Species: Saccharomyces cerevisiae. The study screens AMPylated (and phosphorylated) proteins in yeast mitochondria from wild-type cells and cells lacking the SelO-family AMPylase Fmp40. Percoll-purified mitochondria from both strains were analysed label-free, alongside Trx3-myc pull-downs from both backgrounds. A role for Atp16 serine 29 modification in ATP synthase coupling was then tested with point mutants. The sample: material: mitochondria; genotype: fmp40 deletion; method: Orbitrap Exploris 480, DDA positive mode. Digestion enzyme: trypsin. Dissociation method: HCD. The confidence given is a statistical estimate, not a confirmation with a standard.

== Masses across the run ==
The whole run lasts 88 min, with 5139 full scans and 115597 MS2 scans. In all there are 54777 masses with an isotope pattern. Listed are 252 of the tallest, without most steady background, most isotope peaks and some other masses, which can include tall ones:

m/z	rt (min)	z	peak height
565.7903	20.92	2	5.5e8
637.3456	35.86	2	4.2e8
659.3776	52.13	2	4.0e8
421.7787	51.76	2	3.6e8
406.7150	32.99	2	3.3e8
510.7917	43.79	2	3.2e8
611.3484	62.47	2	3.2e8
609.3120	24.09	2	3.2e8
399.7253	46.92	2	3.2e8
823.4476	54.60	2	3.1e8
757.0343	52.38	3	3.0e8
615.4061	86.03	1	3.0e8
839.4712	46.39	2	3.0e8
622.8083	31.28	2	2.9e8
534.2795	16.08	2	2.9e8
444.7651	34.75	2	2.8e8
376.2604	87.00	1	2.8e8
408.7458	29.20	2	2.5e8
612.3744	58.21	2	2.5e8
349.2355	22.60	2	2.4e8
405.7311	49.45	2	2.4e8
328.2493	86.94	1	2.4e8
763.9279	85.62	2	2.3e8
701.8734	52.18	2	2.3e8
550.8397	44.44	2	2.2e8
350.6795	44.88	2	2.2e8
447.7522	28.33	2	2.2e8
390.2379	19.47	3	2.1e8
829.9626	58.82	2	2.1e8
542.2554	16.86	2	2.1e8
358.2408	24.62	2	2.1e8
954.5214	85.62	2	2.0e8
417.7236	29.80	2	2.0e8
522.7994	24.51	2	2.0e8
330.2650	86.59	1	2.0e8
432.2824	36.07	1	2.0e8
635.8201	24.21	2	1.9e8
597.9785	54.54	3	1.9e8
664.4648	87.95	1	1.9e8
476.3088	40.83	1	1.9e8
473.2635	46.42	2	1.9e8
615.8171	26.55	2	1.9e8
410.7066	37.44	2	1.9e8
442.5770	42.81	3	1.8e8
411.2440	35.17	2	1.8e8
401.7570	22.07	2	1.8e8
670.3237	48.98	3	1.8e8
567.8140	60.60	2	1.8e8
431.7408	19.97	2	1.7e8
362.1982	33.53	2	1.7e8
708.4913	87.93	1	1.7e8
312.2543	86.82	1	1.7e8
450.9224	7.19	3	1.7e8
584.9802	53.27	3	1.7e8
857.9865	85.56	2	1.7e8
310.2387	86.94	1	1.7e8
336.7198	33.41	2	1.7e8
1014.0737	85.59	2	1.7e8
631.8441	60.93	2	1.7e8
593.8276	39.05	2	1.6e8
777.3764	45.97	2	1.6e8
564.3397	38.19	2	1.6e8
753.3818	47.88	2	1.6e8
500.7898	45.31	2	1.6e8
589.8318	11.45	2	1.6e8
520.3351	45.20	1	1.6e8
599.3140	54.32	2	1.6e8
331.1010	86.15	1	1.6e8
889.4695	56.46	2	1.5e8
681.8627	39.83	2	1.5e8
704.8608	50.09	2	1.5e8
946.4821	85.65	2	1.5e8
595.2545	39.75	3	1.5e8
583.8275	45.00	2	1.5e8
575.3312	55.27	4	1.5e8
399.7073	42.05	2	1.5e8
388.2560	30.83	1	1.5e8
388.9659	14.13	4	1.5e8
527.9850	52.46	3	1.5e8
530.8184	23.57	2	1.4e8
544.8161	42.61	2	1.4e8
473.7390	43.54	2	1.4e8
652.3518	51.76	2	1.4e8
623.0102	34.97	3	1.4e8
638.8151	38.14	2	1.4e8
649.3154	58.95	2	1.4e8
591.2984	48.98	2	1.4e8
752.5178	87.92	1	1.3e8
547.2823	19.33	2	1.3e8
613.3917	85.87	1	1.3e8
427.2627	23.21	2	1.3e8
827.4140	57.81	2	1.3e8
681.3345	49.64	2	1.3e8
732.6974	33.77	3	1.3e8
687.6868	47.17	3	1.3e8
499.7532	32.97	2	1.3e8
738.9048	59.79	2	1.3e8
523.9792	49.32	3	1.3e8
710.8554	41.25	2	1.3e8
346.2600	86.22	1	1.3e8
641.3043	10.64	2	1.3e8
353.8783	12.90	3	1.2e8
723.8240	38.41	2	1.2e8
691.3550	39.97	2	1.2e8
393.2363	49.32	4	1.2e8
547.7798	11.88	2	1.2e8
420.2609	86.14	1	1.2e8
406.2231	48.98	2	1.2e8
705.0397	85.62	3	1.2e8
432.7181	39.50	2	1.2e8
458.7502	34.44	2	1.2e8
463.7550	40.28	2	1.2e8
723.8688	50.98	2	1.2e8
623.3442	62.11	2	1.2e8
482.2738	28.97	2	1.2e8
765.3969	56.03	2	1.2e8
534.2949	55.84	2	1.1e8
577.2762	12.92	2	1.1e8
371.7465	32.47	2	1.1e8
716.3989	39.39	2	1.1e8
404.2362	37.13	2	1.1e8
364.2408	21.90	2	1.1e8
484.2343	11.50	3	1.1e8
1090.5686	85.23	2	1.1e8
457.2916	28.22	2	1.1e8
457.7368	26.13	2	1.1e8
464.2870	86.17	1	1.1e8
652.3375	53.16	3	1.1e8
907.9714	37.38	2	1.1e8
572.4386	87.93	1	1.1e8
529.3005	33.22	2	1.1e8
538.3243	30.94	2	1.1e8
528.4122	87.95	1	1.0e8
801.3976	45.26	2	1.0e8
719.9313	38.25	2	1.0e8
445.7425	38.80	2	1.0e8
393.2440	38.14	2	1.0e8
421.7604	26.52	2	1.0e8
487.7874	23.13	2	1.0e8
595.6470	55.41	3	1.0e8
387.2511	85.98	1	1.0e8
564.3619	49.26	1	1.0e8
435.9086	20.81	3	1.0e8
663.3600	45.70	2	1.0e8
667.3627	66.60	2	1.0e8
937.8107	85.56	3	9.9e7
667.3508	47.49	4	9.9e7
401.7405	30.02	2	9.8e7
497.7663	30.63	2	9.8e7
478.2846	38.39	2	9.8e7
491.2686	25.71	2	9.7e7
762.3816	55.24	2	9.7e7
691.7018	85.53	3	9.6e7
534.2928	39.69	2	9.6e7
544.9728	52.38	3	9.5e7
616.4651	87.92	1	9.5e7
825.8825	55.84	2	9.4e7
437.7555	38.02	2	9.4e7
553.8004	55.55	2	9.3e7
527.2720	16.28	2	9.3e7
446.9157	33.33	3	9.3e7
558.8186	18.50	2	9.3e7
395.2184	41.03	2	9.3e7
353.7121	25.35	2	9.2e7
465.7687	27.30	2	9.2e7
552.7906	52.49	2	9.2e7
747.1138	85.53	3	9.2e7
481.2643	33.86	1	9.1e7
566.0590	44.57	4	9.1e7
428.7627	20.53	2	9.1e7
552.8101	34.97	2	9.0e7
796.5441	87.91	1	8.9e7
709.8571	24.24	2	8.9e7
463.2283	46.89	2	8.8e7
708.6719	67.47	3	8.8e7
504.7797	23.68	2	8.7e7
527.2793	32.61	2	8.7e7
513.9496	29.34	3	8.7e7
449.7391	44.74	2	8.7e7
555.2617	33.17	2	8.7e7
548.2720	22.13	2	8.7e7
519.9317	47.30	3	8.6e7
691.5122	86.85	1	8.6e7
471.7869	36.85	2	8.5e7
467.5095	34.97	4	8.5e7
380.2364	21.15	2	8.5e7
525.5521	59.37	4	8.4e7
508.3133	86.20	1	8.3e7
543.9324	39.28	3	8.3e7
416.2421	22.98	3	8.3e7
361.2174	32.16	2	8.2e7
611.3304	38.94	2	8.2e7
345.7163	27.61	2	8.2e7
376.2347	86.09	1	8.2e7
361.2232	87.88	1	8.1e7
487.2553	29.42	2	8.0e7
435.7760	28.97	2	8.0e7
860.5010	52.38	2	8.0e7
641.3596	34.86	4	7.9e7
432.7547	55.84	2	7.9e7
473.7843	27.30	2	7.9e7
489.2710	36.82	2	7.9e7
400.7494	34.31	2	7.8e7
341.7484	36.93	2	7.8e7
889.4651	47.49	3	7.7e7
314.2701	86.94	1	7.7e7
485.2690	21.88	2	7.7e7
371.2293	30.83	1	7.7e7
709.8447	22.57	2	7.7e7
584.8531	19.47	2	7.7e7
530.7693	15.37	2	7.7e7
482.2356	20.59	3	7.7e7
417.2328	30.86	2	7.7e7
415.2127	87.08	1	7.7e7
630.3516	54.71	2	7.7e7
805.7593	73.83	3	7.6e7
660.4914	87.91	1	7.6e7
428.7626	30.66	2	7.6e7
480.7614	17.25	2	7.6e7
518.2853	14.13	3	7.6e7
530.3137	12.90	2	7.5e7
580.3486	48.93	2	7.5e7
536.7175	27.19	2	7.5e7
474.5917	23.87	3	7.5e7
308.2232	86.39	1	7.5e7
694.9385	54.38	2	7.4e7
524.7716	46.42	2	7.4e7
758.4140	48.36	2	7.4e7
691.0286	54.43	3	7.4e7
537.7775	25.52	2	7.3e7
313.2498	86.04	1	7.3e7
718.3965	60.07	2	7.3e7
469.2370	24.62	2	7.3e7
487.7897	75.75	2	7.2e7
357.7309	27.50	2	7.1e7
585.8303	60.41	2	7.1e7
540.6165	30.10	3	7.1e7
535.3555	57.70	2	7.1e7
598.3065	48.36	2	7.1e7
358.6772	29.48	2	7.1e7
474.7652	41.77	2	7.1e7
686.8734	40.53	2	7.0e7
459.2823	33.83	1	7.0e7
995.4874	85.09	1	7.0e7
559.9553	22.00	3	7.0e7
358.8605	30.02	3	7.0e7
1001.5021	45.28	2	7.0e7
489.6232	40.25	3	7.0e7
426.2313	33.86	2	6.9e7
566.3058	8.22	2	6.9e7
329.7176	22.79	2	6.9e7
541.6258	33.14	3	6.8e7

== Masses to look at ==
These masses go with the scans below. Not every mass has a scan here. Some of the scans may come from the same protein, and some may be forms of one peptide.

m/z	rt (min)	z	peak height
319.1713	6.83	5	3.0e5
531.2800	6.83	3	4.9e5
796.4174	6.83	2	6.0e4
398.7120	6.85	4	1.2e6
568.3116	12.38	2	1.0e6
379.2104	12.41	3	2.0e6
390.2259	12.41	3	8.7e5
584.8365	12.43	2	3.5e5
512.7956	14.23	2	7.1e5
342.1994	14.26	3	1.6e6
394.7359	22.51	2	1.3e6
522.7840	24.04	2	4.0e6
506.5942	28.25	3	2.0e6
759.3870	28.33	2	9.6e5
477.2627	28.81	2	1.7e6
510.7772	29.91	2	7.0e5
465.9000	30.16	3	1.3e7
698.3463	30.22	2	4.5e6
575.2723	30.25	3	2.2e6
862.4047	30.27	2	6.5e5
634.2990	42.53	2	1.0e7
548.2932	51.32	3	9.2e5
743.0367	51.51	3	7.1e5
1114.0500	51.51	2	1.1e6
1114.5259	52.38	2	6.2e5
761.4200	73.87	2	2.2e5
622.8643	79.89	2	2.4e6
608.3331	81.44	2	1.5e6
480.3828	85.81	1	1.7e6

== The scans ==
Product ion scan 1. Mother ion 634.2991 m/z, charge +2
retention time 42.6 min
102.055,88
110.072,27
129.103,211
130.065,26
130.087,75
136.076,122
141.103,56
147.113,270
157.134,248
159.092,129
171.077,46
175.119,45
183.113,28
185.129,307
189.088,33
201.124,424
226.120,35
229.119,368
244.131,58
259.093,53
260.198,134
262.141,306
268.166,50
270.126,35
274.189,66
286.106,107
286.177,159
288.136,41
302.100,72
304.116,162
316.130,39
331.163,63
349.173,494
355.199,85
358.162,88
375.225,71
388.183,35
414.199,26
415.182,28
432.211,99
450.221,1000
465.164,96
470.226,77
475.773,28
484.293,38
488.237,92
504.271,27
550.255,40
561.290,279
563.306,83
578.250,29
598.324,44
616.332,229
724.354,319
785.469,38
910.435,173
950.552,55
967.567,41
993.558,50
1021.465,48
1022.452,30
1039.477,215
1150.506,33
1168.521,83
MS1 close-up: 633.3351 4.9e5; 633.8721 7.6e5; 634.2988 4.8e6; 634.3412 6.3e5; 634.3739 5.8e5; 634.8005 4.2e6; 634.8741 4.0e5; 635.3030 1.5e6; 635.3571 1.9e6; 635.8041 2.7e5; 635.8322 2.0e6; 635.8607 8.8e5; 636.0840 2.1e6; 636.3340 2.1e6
Call: VEEWYGEDLK
ID confidence: 99%
Marked peaks: 102.055 imm. E, 129.103 y1-H2O, 130.087 y1-NH3, 136.076 imm. Y, 147.113 y1, 159.092 imm. W, 201.124 a2, 229.119 b2, 260.198 y2, 302.100 internal GED, 358.162 b3, 375.225 y3, 415.182 internal GEDL, 465.164 internal YGED, 504.271 y4, 561.290 y5, 724.354 y6, 910.435 y7, 1021.465 y8-H2O, 1022.452 y8-NH3, 1039.477 y8, 1150.506 y9-H2O, 1168.521 y9

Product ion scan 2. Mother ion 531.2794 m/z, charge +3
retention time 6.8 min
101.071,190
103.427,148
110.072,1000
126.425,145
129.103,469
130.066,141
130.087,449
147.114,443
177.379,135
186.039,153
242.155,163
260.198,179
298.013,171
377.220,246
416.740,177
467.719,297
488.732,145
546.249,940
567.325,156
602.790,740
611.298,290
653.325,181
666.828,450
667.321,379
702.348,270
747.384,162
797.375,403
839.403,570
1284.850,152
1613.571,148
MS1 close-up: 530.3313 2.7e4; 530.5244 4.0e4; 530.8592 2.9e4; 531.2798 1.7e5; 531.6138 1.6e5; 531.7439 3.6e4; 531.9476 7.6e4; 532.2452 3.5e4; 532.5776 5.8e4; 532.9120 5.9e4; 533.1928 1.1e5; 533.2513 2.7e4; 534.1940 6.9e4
Call: IREESSHHDLQIK
ID confidence: 99%
Marked peaks: 101.071 imm. Q, 110.072 imm. H, 129.103 y1-H2O, 130.087 y1-NH3, 147.114 y1, 260.198 y2, 377.220 y6²⁺, 488.732 b8²⁺, 546.249 b9²⁺, 602.790 b10²⁺, 666.828 b11²⁺, 702.348 b6, 839.403 b7

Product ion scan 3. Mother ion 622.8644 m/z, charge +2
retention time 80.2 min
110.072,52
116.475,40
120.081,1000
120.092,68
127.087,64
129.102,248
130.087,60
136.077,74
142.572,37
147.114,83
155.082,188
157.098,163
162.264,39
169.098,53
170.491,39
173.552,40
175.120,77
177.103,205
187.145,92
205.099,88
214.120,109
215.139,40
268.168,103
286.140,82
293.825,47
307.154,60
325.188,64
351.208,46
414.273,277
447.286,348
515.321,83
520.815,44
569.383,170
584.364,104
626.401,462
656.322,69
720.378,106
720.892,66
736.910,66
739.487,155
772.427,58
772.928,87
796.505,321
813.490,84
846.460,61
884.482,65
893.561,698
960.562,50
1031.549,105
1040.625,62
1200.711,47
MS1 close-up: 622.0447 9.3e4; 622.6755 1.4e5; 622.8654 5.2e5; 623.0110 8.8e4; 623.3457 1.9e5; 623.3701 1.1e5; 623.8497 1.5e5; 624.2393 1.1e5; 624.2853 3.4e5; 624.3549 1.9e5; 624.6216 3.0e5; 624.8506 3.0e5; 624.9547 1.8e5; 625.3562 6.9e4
Call: GFFPGLGPALLR
ID confidence: 99%
Marked peaks: 120.081 imm. F, 127.087 internal PG-CO, 155.082 internal PG, 169.098 internal PA, 175.120 y1, 177.103 a2, 205.099 b2, 268.168 internal PGL, 325.188 internal PGLG, 447.286 y9²⁺, 520.815 y10²⁺, 569.383 y5, 626.401 y6, 739.487 y7, 796.505 y8, 893.561 y9, 1040.625 y10

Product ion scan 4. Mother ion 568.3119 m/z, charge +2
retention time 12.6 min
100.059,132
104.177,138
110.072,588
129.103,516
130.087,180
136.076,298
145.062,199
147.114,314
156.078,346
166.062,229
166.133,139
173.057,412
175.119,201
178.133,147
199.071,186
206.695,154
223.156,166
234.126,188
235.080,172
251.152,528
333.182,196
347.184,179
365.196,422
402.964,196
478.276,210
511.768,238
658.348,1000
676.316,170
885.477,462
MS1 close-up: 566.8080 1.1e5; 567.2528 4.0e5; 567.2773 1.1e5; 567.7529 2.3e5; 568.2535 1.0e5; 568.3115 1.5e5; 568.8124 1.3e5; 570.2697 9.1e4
Call: LHNIPVEGEK
ID confidence: 99%
Marked peaks: 110.072 imm. H, 129.103 y1-H2O, 130.087 y1-NH3, 147.114 y1, 223.156 a2, 251.152 b2, 333.182 y3, 347.184 b3-H2O, 365.196 b3, 478.276 b4, 511.768 y9²⁺, 658.348 y6, 885.477 y8

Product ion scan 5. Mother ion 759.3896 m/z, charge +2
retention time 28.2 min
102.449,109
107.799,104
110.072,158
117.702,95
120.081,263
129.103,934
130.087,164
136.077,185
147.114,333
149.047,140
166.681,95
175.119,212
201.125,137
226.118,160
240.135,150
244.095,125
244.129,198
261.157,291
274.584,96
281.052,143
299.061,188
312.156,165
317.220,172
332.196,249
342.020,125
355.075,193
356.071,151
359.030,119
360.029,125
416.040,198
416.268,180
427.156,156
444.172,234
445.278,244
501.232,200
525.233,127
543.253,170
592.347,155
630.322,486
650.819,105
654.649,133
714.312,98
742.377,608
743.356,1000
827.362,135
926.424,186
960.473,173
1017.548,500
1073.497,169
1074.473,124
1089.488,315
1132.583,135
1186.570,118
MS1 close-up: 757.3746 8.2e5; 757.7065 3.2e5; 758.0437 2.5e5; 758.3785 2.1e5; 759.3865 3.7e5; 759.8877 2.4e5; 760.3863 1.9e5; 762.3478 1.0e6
Call: KEQDPDNVFLANK
ID confidence: 99%
Marked peaks: 120.081 imm. F, 129.103 y1-H2O, 130.087 y1-NH3, 147.114 y1, 240.135 b2-H2O, 244.129 y2-NH3, 261.157 y2, 332.196 y3, 445.278 y4, 501.232 b4, 592.347 y5, 827.362 b7, 926.424 b8, 1017.548 y9, 1073.497 b9, 1132.583 y10, 1186.570 b10

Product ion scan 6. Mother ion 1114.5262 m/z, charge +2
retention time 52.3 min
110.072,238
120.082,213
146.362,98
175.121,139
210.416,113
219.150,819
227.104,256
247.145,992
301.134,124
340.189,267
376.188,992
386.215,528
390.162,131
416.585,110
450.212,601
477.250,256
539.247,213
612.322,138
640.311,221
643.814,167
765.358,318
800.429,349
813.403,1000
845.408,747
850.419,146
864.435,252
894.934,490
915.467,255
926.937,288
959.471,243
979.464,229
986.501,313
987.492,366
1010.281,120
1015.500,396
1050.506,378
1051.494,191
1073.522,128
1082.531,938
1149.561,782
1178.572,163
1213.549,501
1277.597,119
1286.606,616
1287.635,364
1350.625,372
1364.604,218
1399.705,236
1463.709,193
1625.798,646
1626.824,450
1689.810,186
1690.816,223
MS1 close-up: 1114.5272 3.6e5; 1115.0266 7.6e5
Call: FVEYPELHYADVTVDAGM[Oxidation]R
ID confidence: 99%
Marked peaks: 110.072 imm. H, 120.082 imm. F, 175.121 y1, 219.150 a2, 227.104 internal PE, 247.145 b2, 301.134 internal HY, 340.189 internal PEL, 376.188 b3, 450.212 y4, 477.250 internal PELH, 539.247 b4, 640.311 internal PELHY, 765.358 b6, 813.403 y15-CH4SO²⁺, 845.408 y15²⁺, 864.435 y8, 915.467 y9-CH4SO, 926.937 y16²⁺, 979.464 y9, 986.501 y10-CH4SO, 1015.500 b8, 1050.506 y10, 1082.531 precursor-CH4SO²⁺, 1149.561 y11-CH4SO, 1178.572 b9, 1213.549 y11, 1350.625 y12, 1364.604 b11, 1399.705 y13-CH4SO, 1463.709 b12, 1689.810 y15, 1690.816 y15 13C

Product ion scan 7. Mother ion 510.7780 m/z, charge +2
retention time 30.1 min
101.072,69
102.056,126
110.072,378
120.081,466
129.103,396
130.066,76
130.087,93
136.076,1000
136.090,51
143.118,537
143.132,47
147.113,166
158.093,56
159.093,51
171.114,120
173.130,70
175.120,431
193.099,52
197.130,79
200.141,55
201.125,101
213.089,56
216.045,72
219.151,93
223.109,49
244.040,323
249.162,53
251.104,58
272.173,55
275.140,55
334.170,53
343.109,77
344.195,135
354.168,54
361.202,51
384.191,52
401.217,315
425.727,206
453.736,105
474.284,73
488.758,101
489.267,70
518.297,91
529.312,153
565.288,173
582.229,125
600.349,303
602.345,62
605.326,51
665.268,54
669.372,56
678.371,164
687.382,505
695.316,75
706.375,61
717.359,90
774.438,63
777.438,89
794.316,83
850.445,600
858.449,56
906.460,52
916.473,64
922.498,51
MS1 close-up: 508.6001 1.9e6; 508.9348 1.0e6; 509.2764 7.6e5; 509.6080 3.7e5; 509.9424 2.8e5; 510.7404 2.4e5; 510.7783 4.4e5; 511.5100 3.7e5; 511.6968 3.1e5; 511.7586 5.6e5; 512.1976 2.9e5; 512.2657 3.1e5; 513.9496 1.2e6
Call: GIYSAKPER
ID confidence: 99%
Marked peaks: 102.056 imm. E, 136.076 imm. Y, 143.118 a2, 158.093 y1-NH3, 171.114 b2, 175.120 y1, 200.141 internal AK, 223.109 internal YS-CO, 251.104 internal YS, 344.195 y6²⁺, 384.191 y3-NH3, 401.217 y3, 425.727 y7²⁺, 529.312 y4, 600.349 y5, 669.372 y6-H2O, 687.382 y6, 850.445 y7

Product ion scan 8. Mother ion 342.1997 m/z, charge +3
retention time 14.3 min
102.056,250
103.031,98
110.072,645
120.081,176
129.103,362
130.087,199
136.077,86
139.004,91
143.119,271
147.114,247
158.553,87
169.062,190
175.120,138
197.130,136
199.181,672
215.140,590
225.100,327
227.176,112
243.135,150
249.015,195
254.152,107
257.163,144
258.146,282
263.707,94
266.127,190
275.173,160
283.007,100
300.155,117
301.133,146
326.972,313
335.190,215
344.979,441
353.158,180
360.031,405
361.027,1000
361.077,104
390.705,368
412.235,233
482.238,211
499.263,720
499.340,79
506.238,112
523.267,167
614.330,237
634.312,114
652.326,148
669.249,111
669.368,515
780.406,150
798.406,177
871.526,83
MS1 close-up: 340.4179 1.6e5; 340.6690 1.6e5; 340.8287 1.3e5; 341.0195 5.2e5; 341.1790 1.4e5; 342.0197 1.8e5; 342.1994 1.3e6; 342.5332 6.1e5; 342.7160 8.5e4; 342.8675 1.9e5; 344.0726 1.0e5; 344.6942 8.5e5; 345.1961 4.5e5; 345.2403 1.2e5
Call: LLEGISHQK
ID confidence: 99%
Marked peaks: 102.056 imm. E, 110.072 imm. H, 129.103 y1-H2O, 130.087 y1-NH3, 147.114 y1, 199.181 a2, 227.176 b2, 257.163 y2-H2O, 258.146 y2-NH3, 275.173 y2, 300.155 internal LEG, 335.190 y6²⁺, 353.158 internal SHQ, 390.705 y7-H2O²⁺, 412.235 y3, 482.238 y4-NH3, 499.263 y4, 669.368 y6, 780.406 y7-H2O, 798.406 y7

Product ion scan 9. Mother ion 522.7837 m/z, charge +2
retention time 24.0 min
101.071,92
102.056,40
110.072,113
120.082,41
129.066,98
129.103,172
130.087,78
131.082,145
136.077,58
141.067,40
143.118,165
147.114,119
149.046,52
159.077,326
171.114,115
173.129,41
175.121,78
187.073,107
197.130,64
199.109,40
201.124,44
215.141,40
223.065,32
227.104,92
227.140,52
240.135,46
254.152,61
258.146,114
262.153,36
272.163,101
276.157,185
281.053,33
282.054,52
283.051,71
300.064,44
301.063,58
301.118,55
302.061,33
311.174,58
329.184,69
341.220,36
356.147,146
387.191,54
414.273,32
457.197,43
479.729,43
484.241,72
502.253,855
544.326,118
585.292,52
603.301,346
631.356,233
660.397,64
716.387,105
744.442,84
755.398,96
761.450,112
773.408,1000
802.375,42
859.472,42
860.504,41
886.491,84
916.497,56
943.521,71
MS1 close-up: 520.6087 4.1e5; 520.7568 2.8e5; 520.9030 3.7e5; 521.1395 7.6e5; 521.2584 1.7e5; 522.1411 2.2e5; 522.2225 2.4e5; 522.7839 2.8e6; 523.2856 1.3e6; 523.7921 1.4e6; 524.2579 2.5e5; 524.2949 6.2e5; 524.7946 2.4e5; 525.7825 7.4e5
Call: TGIGLTPEEK
ID confidence: 99%
Marked peaks: 102.056 imm. E, 129.103 y1-H2O, 130.087 y1-NH3, 131.082 a2, 141.067 b2-H2O, 143.118 internal GI-CO, 147.114 y1, 159.077 b2, 171.114 internal GI, 197.130 internal LT-H2O, 199.109 internal TP, 215.141 internal LT, 227.104 internal PE, 254.152 b3-H2O, 258.146 y2-H2O, 272.163 b3, 276.157 y2, 311.174 b4-H2O, 329.184 b4, 341.220 internal GIGL, 356.147 internal PEE, 387.191 y3-H2O, 457.197 internal TPEE, 484.241 y4-H2O, 502.253 y4, 585.292 y5-H2O, 603.301 y5, 716.387 y6, 755.398 y7-H2O, 773.408 y7, 886.491 y8, 943.521 y9
Likely co-fragmented peptide: GAGDLSGVVNR, charge 2, m/z 522.78; its peaks: 129.066 b2, 175.121 y1, 301.118 b4, 544.326 y5, 631.356 y6, 744.442 y7, 859.472 y8

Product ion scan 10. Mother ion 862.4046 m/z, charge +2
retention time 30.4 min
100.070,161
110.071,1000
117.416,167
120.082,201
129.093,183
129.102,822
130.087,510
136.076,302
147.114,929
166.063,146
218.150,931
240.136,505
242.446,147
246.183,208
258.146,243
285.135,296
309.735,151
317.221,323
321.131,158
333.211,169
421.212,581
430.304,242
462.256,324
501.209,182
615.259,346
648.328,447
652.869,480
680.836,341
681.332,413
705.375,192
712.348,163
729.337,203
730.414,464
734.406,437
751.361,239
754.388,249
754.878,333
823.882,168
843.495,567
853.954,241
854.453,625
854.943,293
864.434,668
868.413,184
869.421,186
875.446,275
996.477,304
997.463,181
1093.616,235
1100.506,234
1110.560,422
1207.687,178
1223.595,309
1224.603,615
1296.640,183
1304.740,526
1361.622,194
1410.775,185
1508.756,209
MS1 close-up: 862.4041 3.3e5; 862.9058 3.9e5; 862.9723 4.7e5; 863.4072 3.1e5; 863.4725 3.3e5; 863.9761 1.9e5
Call: SEFHNIQNEYESVK
ID confidence: 99%
Marked peaks: 110.071 imm. H, 120.082 imm. F, 129.102 y1-H2O, 130.087 y1-NH3, 136.076 imm. Y, 147.114 y1, 246.183 y2, 333.211 y3, 462.256 y4, 501.209 b4, 615.259 b5, 680.836 y11²⁺, 681.332 y11²⁺ 13C, 868.413 y7, 869.421 y7 13C, 996.477 y8, 1223.595 y10

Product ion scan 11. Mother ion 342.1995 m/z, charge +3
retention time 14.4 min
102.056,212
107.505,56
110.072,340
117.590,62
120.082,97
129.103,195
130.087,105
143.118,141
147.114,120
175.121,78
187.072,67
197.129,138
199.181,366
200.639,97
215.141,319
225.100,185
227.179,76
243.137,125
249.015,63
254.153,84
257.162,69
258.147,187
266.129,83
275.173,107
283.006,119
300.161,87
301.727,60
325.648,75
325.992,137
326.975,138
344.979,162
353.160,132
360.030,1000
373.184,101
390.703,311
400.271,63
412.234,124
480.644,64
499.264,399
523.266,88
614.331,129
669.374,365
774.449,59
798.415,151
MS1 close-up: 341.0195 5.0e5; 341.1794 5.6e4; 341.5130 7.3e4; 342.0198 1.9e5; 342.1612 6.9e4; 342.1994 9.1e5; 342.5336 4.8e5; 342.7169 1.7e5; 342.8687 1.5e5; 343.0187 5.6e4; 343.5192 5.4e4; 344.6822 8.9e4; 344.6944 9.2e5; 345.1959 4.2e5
Same precursor as scan 8 and at about the same time. Shared peaks include scan 8's b2, y1, y2, y3, y4, y6 and y7.
Call: LLEGISHQK
ID confidence: 99%
Marked peaks: 102.056 imm. E, 110.072 imm. H, 129.103 y1-H2O, 130.087 y1-NH3, 147.114 y1, 199.181 a2, 227.179 b2, 257.162 y2-H2O, 258.147 y2-NH3, 275.173 y2, 353.160 internal SHQ, 390.703 y7-H2O²⁺, 412.234 y3, 499.264 y4, 669.374 y6, 798.415 y7

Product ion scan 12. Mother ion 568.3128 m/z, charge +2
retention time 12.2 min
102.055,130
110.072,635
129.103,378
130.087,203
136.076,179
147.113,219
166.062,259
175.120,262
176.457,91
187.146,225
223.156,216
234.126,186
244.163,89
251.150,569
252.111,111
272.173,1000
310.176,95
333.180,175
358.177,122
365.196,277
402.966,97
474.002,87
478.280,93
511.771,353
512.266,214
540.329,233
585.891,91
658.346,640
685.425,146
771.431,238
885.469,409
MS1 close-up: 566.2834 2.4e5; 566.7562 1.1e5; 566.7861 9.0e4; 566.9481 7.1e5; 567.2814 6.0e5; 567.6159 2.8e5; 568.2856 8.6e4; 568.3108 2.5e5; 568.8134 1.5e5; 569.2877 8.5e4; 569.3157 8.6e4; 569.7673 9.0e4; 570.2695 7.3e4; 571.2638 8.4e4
The same precursor as scan 4 and at about the same time. The peaks in common include scan 4's b2, b3, b4, y1, y3, y6, y8 and y9²⁺.
Call: LHNIPVEGEK
ID confidence: 99%
Marked peaks: 102.055 imm. E, 110.072 imm. H, 129.103 y1-H2O, 130.087 y1-NH3, 147.113 y1, 223.156 a2, 251.150 b2, 252.111 internal HN, 333.180 y3, 365.196 b3, 478.280 b4, 511.771 y9²⁺, 658.346 y6, 771.431 y7, 885.469 y8

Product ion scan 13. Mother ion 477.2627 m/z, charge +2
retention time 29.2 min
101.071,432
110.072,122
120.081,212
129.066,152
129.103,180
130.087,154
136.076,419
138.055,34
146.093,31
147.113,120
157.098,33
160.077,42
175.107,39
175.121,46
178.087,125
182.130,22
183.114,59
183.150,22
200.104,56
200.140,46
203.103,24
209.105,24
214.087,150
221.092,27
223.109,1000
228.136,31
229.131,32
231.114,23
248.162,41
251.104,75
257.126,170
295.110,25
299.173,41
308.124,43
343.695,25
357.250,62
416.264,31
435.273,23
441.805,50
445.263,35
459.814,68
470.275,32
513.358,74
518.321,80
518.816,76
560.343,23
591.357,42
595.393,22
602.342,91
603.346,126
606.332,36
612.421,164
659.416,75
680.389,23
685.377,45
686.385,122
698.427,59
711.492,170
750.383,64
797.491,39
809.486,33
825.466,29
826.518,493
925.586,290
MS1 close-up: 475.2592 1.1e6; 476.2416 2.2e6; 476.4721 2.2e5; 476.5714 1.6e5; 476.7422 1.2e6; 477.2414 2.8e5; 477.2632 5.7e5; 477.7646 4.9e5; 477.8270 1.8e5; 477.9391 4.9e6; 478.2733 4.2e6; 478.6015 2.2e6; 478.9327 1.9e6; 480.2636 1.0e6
Call: FM[Oxidation]VQAITK
ID confidence: 90%
Marked peaks: 101.071 imm. Q, 120.081 imm. F, 129.103 y1-H2O, 130.087 y1-NH3, 147.113 y1, 231.114 b2-CH4SO, 248.162 y2, 295.110 b2, 445.263 precursor-CH4SO²⁺, 560.343 y5, 659.416 y6
Likely co-fragmented peptide: SYGAQVDVVRPLK, charge 3, m/z 477.94; its peaks: 251.104 b2, 308.124 b3, 357.250 y3, 612.421 y5, 711.492 y6, 826.518 y7, 925.586 y8

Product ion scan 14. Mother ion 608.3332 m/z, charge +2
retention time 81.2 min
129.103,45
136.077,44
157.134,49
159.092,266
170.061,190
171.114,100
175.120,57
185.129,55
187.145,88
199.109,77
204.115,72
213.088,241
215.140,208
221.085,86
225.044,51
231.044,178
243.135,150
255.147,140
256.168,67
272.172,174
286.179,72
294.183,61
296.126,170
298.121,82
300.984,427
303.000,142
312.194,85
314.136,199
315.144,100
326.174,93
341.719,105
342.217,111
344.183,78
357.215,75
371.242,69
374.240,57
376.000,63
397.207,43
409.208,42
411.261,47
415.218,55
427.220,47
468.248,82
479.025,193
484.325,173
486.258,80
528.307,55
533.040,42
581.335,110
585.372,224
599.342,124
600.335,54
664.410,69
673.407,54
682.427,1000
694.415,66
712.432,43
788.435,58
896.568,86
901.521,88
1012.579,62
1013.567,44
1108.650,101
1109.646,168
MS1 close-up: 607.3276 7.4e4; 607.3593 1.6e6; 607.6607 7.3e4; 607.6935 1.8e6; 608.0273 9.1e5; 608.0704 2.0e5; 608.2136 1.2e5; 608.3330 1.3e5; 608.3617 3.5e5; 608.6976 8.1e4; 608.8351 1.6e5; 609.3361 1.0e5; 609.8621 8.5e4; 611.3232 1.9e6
Call: WQIDWLNLK
ID confidence: 90%
Marked peaks: 129.103 y1-H2O, 159.092 imm. W, 298.121 b2-NH3, 315.144 b2, 357.215 y3-NH3, 374.240 y3, 673.407 y5, 788.435 y6, 901.521 y7

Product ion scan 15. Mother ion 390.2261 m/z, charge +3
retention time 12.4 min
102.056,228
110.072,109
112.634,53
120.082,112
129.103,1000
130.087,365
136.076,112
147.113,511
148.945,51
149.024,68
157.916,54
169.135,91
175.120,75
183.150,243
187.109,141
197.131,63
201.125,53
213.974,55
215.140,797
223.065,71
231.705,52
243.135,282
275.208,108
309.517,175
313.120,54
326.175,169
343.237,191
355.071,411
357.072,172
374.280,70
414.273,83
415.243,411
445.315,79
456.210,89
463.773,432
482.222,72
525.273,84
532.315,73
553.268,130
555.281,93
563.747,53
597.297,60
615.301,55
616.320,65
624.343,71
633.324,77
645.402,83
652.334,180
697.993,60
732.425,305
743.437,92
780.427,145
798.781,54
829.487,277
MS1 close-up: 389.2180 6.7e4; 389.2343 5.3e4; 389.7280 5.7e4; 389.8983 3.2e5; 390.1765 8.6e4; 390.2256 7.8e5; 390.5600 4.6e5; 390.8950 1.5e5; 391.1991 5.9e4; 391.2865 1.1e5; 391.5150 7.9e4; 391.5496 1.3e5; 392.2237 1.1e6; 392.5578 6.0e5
Call: LEPPSAEAVKK
ID confidence: 99%
Marked peaks: 102.056 imm. E, 129.103 y1-H2O, 130.087 y1-NH3, 147.113 y1, 215.140 a2, 243.135 b2, 275.208 y2, 309.517 y9³⁺, 374.280 y3, 415.243 y8²⁺, 445.315 y4, 456.210 internal PSAEA, 463.773 y9²⁺, 553.268 internal PPSAEA, 555.281 internal PSAEAV, 645.402 y6, 732.425 y7, 829.487 y8

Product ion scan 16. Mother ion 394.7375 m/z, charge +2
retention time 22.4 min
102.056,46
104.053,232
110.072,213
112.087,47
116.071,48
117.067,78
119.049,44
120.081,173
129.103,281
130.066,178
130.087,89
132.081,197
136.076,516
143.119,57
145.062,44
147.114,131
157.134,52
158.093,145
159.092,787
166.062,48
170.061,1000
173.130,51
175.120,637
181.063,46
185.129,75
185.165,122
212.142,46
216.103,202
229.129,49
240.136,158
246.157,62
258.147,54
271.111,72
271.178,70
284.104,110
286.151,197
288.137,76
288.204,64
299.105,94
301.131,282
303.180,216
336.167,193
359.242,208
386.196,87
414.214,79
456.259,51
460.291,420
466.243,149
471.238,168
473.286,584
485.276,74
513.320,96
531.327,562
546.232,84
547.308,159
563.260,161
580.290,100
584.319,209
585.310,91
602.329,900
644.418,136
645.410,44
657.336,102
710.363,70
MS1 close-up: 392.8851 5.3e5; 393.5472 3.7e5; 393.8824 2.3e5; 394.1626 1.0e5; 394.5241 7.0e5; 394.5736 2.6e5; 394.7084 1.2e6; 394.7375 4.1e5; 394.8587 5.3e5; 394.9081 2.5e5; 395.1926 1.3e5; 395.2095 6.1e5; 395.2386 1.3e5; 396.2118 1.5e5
Call: GSLATLAR
ID confidence: 99%
Marked peaks: 112.087 imm. R-NH3, 117.067 a2, 145.062 b2, 158.093 y1-NH3, 175.120 y1, 229.129 y2-NH3, 240.136 b3-H2O, 246.157 y2, 258.147 b3, 359.242 y3, 460.291 y4, 513.320 y5-H2O, 531.327 y5, 644.418 y6

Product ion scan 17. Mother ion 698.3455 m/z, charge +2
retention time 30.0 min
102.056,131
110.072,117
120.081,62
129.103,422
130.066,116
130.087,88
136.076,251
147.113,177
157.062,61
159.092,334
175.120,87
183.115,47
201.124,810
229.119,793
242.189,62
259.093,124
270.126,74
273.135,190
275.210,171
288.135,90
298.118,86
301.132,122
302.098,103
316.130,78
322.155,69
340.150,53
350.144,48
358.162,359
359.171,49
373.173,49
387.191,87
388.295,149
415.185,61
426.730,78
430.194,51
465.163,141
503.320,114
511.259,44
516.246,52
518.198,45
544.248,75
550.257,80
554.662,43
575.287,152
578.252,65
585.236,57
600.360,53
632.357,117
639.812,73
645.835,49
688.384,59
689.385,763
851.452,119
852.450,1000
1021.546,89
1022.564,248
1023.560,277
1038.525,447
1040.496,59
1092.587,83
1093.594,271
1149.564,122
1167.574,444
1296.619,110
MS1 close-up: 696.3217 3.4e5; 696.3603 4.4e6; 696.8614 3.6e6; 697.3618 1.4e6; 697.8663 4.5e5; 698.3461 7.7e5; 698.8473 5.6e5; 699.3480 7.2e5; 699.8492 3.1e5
Relative to scan 1, this peptide measures about 128.09 Da heavier. Recurring here: scan 1's b2, b3 and y1. Shifted by that mass: that scan's y2 to 388.295 (y3 here), y3 to 503.320 (y4 here), y4 to 632.357 (y5 here), y5 to 689.385 (y6 here), y6 to 852.450 (y7 here).
Call: VEEWYGEDLKK
ID confidence: 99%
Marked peaks: 102.056 imm. E, 129.103 y1-H2O, 130.087 y1-NH3, 136.076 imm. Y, 147.113 y1, 159.092 imm. W, 201.124 a2, 229.119 b2, 242.189 internal LK, 259.093 internal EE, 275.210 y2, 288.135 internal EW-CO, 298.118 internal EW-H2O, 302.098 internal GED, 316.130 internal EW, 340.150 b3-H2O, 358.162 b3, 388.295 y3, 415.185 internal GEDL, 426.730 y7²⁺, 465.163 internal YGED, 503.320 y4, 511.259 y8-NH3²⁺, 516.246 a4, 544.248 b4, 575.287 y9-H2O²⁺, 632.357 y5, 639.812 y10-H2O²⁺, 689.385 y6, 852.450 y7, 1038.525 y8, 1149.564 y9-H2O, 1167.574 y9, 1296.619 y10

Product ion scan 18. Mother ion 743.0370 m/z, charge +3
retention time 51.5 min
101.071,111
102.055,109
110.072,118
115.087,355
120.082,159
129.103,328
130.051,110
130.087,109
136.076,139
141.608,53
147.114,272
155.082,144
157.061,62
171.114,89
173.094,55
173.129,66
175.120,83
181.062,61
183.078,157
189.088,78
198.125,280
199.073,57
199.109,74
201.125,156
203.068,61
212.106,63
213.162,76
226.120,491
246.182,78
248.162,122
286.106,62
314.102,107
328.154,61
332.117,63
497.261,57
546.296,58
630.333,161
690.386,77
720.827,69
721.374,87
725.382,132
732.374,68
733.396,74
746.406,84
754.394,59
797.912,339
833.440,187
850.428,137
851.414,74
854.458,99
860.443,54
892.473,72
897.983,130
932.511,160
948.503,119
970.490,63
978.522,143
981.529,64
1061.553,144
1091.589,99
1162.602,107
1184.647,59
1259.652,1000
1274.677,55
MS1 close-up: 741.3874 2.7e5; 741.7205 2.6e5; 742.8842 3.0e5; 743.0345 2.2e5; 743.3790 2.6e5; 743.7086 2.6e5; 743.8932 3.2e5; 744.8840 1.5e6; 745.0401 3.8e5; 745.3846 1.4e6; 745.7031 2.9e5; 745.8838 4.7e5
Call: [Acetyl]-SSDTSLSESSLLKEESGSLTK
ID confidence: 99%
Marked peaks: 102.055 a1, 129.103 y1-H2O, 130.051 b1, 130.087 y1-NH3, 147.114 y1, 189.088 a2, 199.073 b2-H2O, 248.162 y2, 314.102 b3-H2O, 332.117 b3, 546.296 y10²⁺, 721.374 y7, 754.394 y14²⁺, 797.912 y15²⁺, 850.428 y8, 854.458 y16²⁺, 897.983 y17²⁺, 948.503 y18²⁺, 978.522 y9, 1091.589 y10, 1274.677 y12-NH3

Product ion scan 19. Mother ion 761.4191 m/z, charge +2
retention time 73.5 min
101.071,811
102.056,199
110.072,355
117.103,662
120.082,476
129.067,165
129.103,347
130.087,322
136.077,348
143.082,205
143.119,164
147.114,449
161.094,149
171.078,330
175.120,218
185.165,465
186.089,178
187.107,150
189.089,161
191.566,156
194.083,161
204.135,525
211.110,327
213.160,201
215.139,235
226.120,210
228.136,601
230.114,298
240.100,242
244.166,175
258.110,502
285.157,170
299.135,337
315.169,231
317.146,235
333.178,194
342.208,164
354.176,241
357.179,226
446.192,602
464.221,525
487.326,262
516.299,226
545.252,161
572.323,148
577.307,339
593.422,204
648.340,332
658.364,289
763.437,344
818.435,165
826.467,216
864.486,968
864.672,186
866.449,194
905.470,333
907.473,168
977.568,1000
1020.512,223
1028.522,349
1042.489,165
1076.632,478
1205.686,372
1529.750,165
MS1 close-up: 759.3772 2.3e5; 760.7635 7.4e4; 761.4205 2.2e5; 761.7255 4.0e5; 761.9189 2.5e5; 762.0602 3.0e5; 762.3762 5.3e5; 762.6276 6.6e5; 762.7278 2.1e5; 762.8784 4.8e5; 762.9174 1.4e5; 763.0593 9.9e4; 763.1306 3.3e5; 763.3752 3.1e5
Call: STQEVITFENLLK
ID confidence: 99%
Marked peaks: 101.071 imm. Q, 102.056 imm. E, 120.082 imm. F, 129.103 y1-H2O, 130.087 y1-NH3, 147.114 y1, 161.094 a2, 171.078 b2-H2O, 189.089 b2, 299.135 b3-H2O, 317.146 b3, 357.179 internal QEV, 446.192 b4, 487.326 y4, 545.252 b5, 658.364 y11-H2O²⁺, 763.437 y6, 864.486 y7, 977.568 y8, 1076.632 y9, 1205.686 y10

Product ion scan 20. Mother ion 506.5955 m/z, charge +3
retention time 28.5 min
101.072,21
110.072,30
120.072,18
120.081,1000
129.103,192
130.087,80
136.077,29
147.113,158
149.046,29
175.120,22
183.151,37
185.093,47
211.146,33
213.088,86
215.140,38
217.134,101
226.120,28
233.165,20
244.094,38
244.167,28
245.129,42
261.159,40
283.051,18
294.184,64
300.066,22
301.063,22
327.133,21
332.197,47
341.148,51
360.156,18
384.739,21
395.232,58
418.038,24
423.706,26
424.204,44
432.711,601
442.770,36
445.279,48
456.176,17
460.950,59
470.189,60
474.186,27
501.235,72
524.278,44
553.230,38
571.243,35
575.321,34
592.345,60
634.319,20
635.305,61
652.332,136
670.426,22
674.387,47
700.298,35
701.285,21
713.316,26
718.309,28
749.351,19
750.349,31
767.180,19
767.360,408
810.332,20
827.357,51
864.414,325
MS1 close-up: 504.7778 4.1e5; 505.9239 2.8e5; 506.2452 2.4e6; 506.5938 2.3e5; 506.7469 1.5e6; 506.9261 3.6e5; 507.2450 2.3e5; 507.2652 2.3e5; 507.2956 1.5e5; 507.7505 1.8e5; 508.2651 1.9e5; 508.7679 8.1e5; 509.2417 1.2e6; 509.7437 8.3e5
Same neutral mass as scan 5, in a different charge state and at about the same time. Shared peaks include scan 5's b4, b7, y1, y2, y3, y4 and y5.
Call: KEQDPDNVFLANK
ID confidence: 99%
Marked peaks: 101.072 imm. Q, 120.081 imm. F, 129.103 y1-H2O, 130.087 y1-NH3, 147.113 y1, 185.093 b3-NH3²⁺, 261.159 y2, 327.133 internal PDN, 332.197 y3, 341.148 internal QDP, 445.279 y4, 456.176 internal QDPD, 470.189 internal EQDP, 501.235 b4, 575.321 y5-NH3, 592.345 y5, 674.387 y6-NH3, 713.316 b6, 810.332 b7-NH3, 827.357 b7
Likely co-fragmented peptide: FPDQETFK, charge 2, m/z 506.24; its peaks: 245.129 b2, 294.184 y2, 360.156 b3, 395.232 y3, 524.278 y4, 652.332 y5, 718.309 b6, 767.360 y6, 864.414 y7

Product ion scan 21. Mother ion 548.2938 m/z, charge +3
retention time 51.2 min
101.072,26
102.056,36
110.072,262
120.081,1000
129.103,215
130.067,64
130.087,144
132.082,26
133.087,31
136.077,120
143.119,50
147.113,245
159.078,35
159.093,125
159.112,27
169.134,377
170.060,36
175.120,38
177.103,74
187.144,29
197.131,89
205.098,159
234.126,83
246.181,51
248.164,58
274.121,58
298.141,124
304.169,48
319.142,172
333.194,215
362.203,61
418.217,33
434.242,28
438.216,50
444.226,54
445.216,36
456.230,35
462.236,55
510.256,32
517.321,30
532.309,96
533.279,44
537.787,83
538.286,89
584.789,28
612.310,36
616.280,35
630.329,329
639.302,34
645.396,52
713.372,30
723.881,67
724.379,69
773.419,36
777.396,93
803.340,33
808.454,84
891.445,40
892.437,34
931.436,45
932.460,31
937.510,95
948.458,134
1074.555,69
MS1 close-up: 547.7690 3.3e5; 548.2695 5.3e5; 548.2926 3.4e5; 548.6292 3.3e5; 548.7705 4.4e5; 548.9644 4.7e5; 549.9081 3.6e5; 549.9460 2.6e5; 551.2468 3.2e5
Call: PVWSVHEYLGINTK
ID confidence: 99%
Marked peaks: 102.056 imm. E, 110.072 imm. H, 129.103 y1-H2O, 130.087 y1-NH3, 136.077 imm. Y, 147.113 y1, 159.093 imm. W, 169.134 a2, 197.131 b2, 248.164 y2, 362.203 y3, 532.309 y5, 537.787 y9²⁺, 538.286 y9²⁺ 13C, 584.789 b10²⁺, 645.396 y6, 723.881 y12²⁺, 724.379 y12²⁺ 13C, 773.419 y13²⁺, 808.454 y7, 937.510 y8, 1074.555 y9

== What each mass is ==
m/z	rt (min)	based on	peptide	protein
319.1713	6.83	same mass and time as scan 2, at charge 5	IREESSHHDLQIK	FMP32
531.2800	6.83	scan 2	IREESSHHDLQIK	FMP32
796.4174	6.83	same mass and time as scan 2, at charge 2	IREESSHHDLQIK	FMP32
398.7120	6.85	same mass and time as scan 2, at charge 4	IREESSHHDLQIK	FMP32
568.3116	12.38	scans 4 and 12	LHNIPVEGEK	GTF1
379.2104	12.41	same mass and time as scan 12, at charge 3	LHNIPVEGEK	GTF1
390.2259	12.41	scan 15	LEPPSAEAVKK	GTF1
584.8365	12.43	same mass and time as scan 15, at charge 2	LEPPSAEAVKK	GTF1
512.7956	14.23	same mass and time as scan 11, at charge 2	LLEGISHQK	GTF1
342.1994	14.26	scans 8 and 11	LLEGISHQK	GTF1
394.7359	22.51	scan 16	GSLATLAR	CRC1
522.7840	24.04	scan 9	TGIGLTPEEK	ATP23
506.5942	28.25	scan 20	KEQDPDNVFLANK	ALO1
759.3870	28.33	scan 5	KEQDPDNVFLANK	ALO1
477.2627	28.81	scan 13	FM[Oxidation]VQAITK	ATP23
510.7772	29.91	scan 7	GIYSAKPER	ALO1
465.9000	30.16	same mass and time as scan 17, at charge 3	VEEWYGEDLKK	ALO1
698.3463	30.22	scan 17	VEEWYGEDLKK	ALO1
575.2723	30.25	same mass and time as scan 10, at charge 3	SEFHNIQNEYESVK	FMP32
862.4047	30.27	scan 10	SEFHNIQNEYESVK	FMP32
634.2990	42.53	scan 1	VEEWYGEDLK	ALO1
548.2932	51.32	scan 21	PVWSVHEYLGINTK	GTF1
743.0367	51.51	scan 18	[Acetyl]-SSDTSLSESSLLKEESGSLTK	CRC1
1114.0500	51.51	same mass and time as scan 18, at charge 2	[Acetyl]-SSDTSLSESSLLKEESGSLTK	CRC1
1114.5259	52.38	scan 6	FVEYPELHYADVTVDAGM[Oxidation]R	ALO1
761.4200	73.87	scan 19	STQEVITFENLLK	ALO1
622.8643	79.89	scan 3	GFFPGLGPALLR	CRC1
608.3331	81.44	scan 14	WQIDWLNLK	ATP23
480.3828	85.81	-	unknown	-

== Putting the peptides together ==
- Scans 1, 5, 6, 7, 17, 19 and 20: 6 peptides of D-arabinono-1,4-lactone oxidase (ALO1, P54783). These scans cover residues 17-25, 80-98, 198-210, 482-492 and 498-510 of its 526 residues.
- Scans 2 and 10: 2 peptides of Protein FMP32, mitochondrial (FMP32, P43557). These scans cover residues 103-116 and 148-160 of its 207 residues.
- Scans 3, 16 and 18: 3 peptides of Mitochondrial carnitine carrier (CRC1, Q12289). These scans cover residues 2-22, 196-203 and 292-303 of its 327 residues.
- Scans 4, 8, 11, 12, 15 and 21: 4 peptides of Glutamyl-tRNA(Gln) amidotransferase subunit F, mitochondrial (GTF1, P53260). These scans cover residues 49-62, 66-76, 107-116 and 138-146 of its 183 residues.
- Scans 9, 13 and 14: 3 peptides of Mitochondrial inner membrane protease ATP23 (ATP23, P53722). These scans cover residues 21-30, 65-72 and 135-143 of its 227 residues.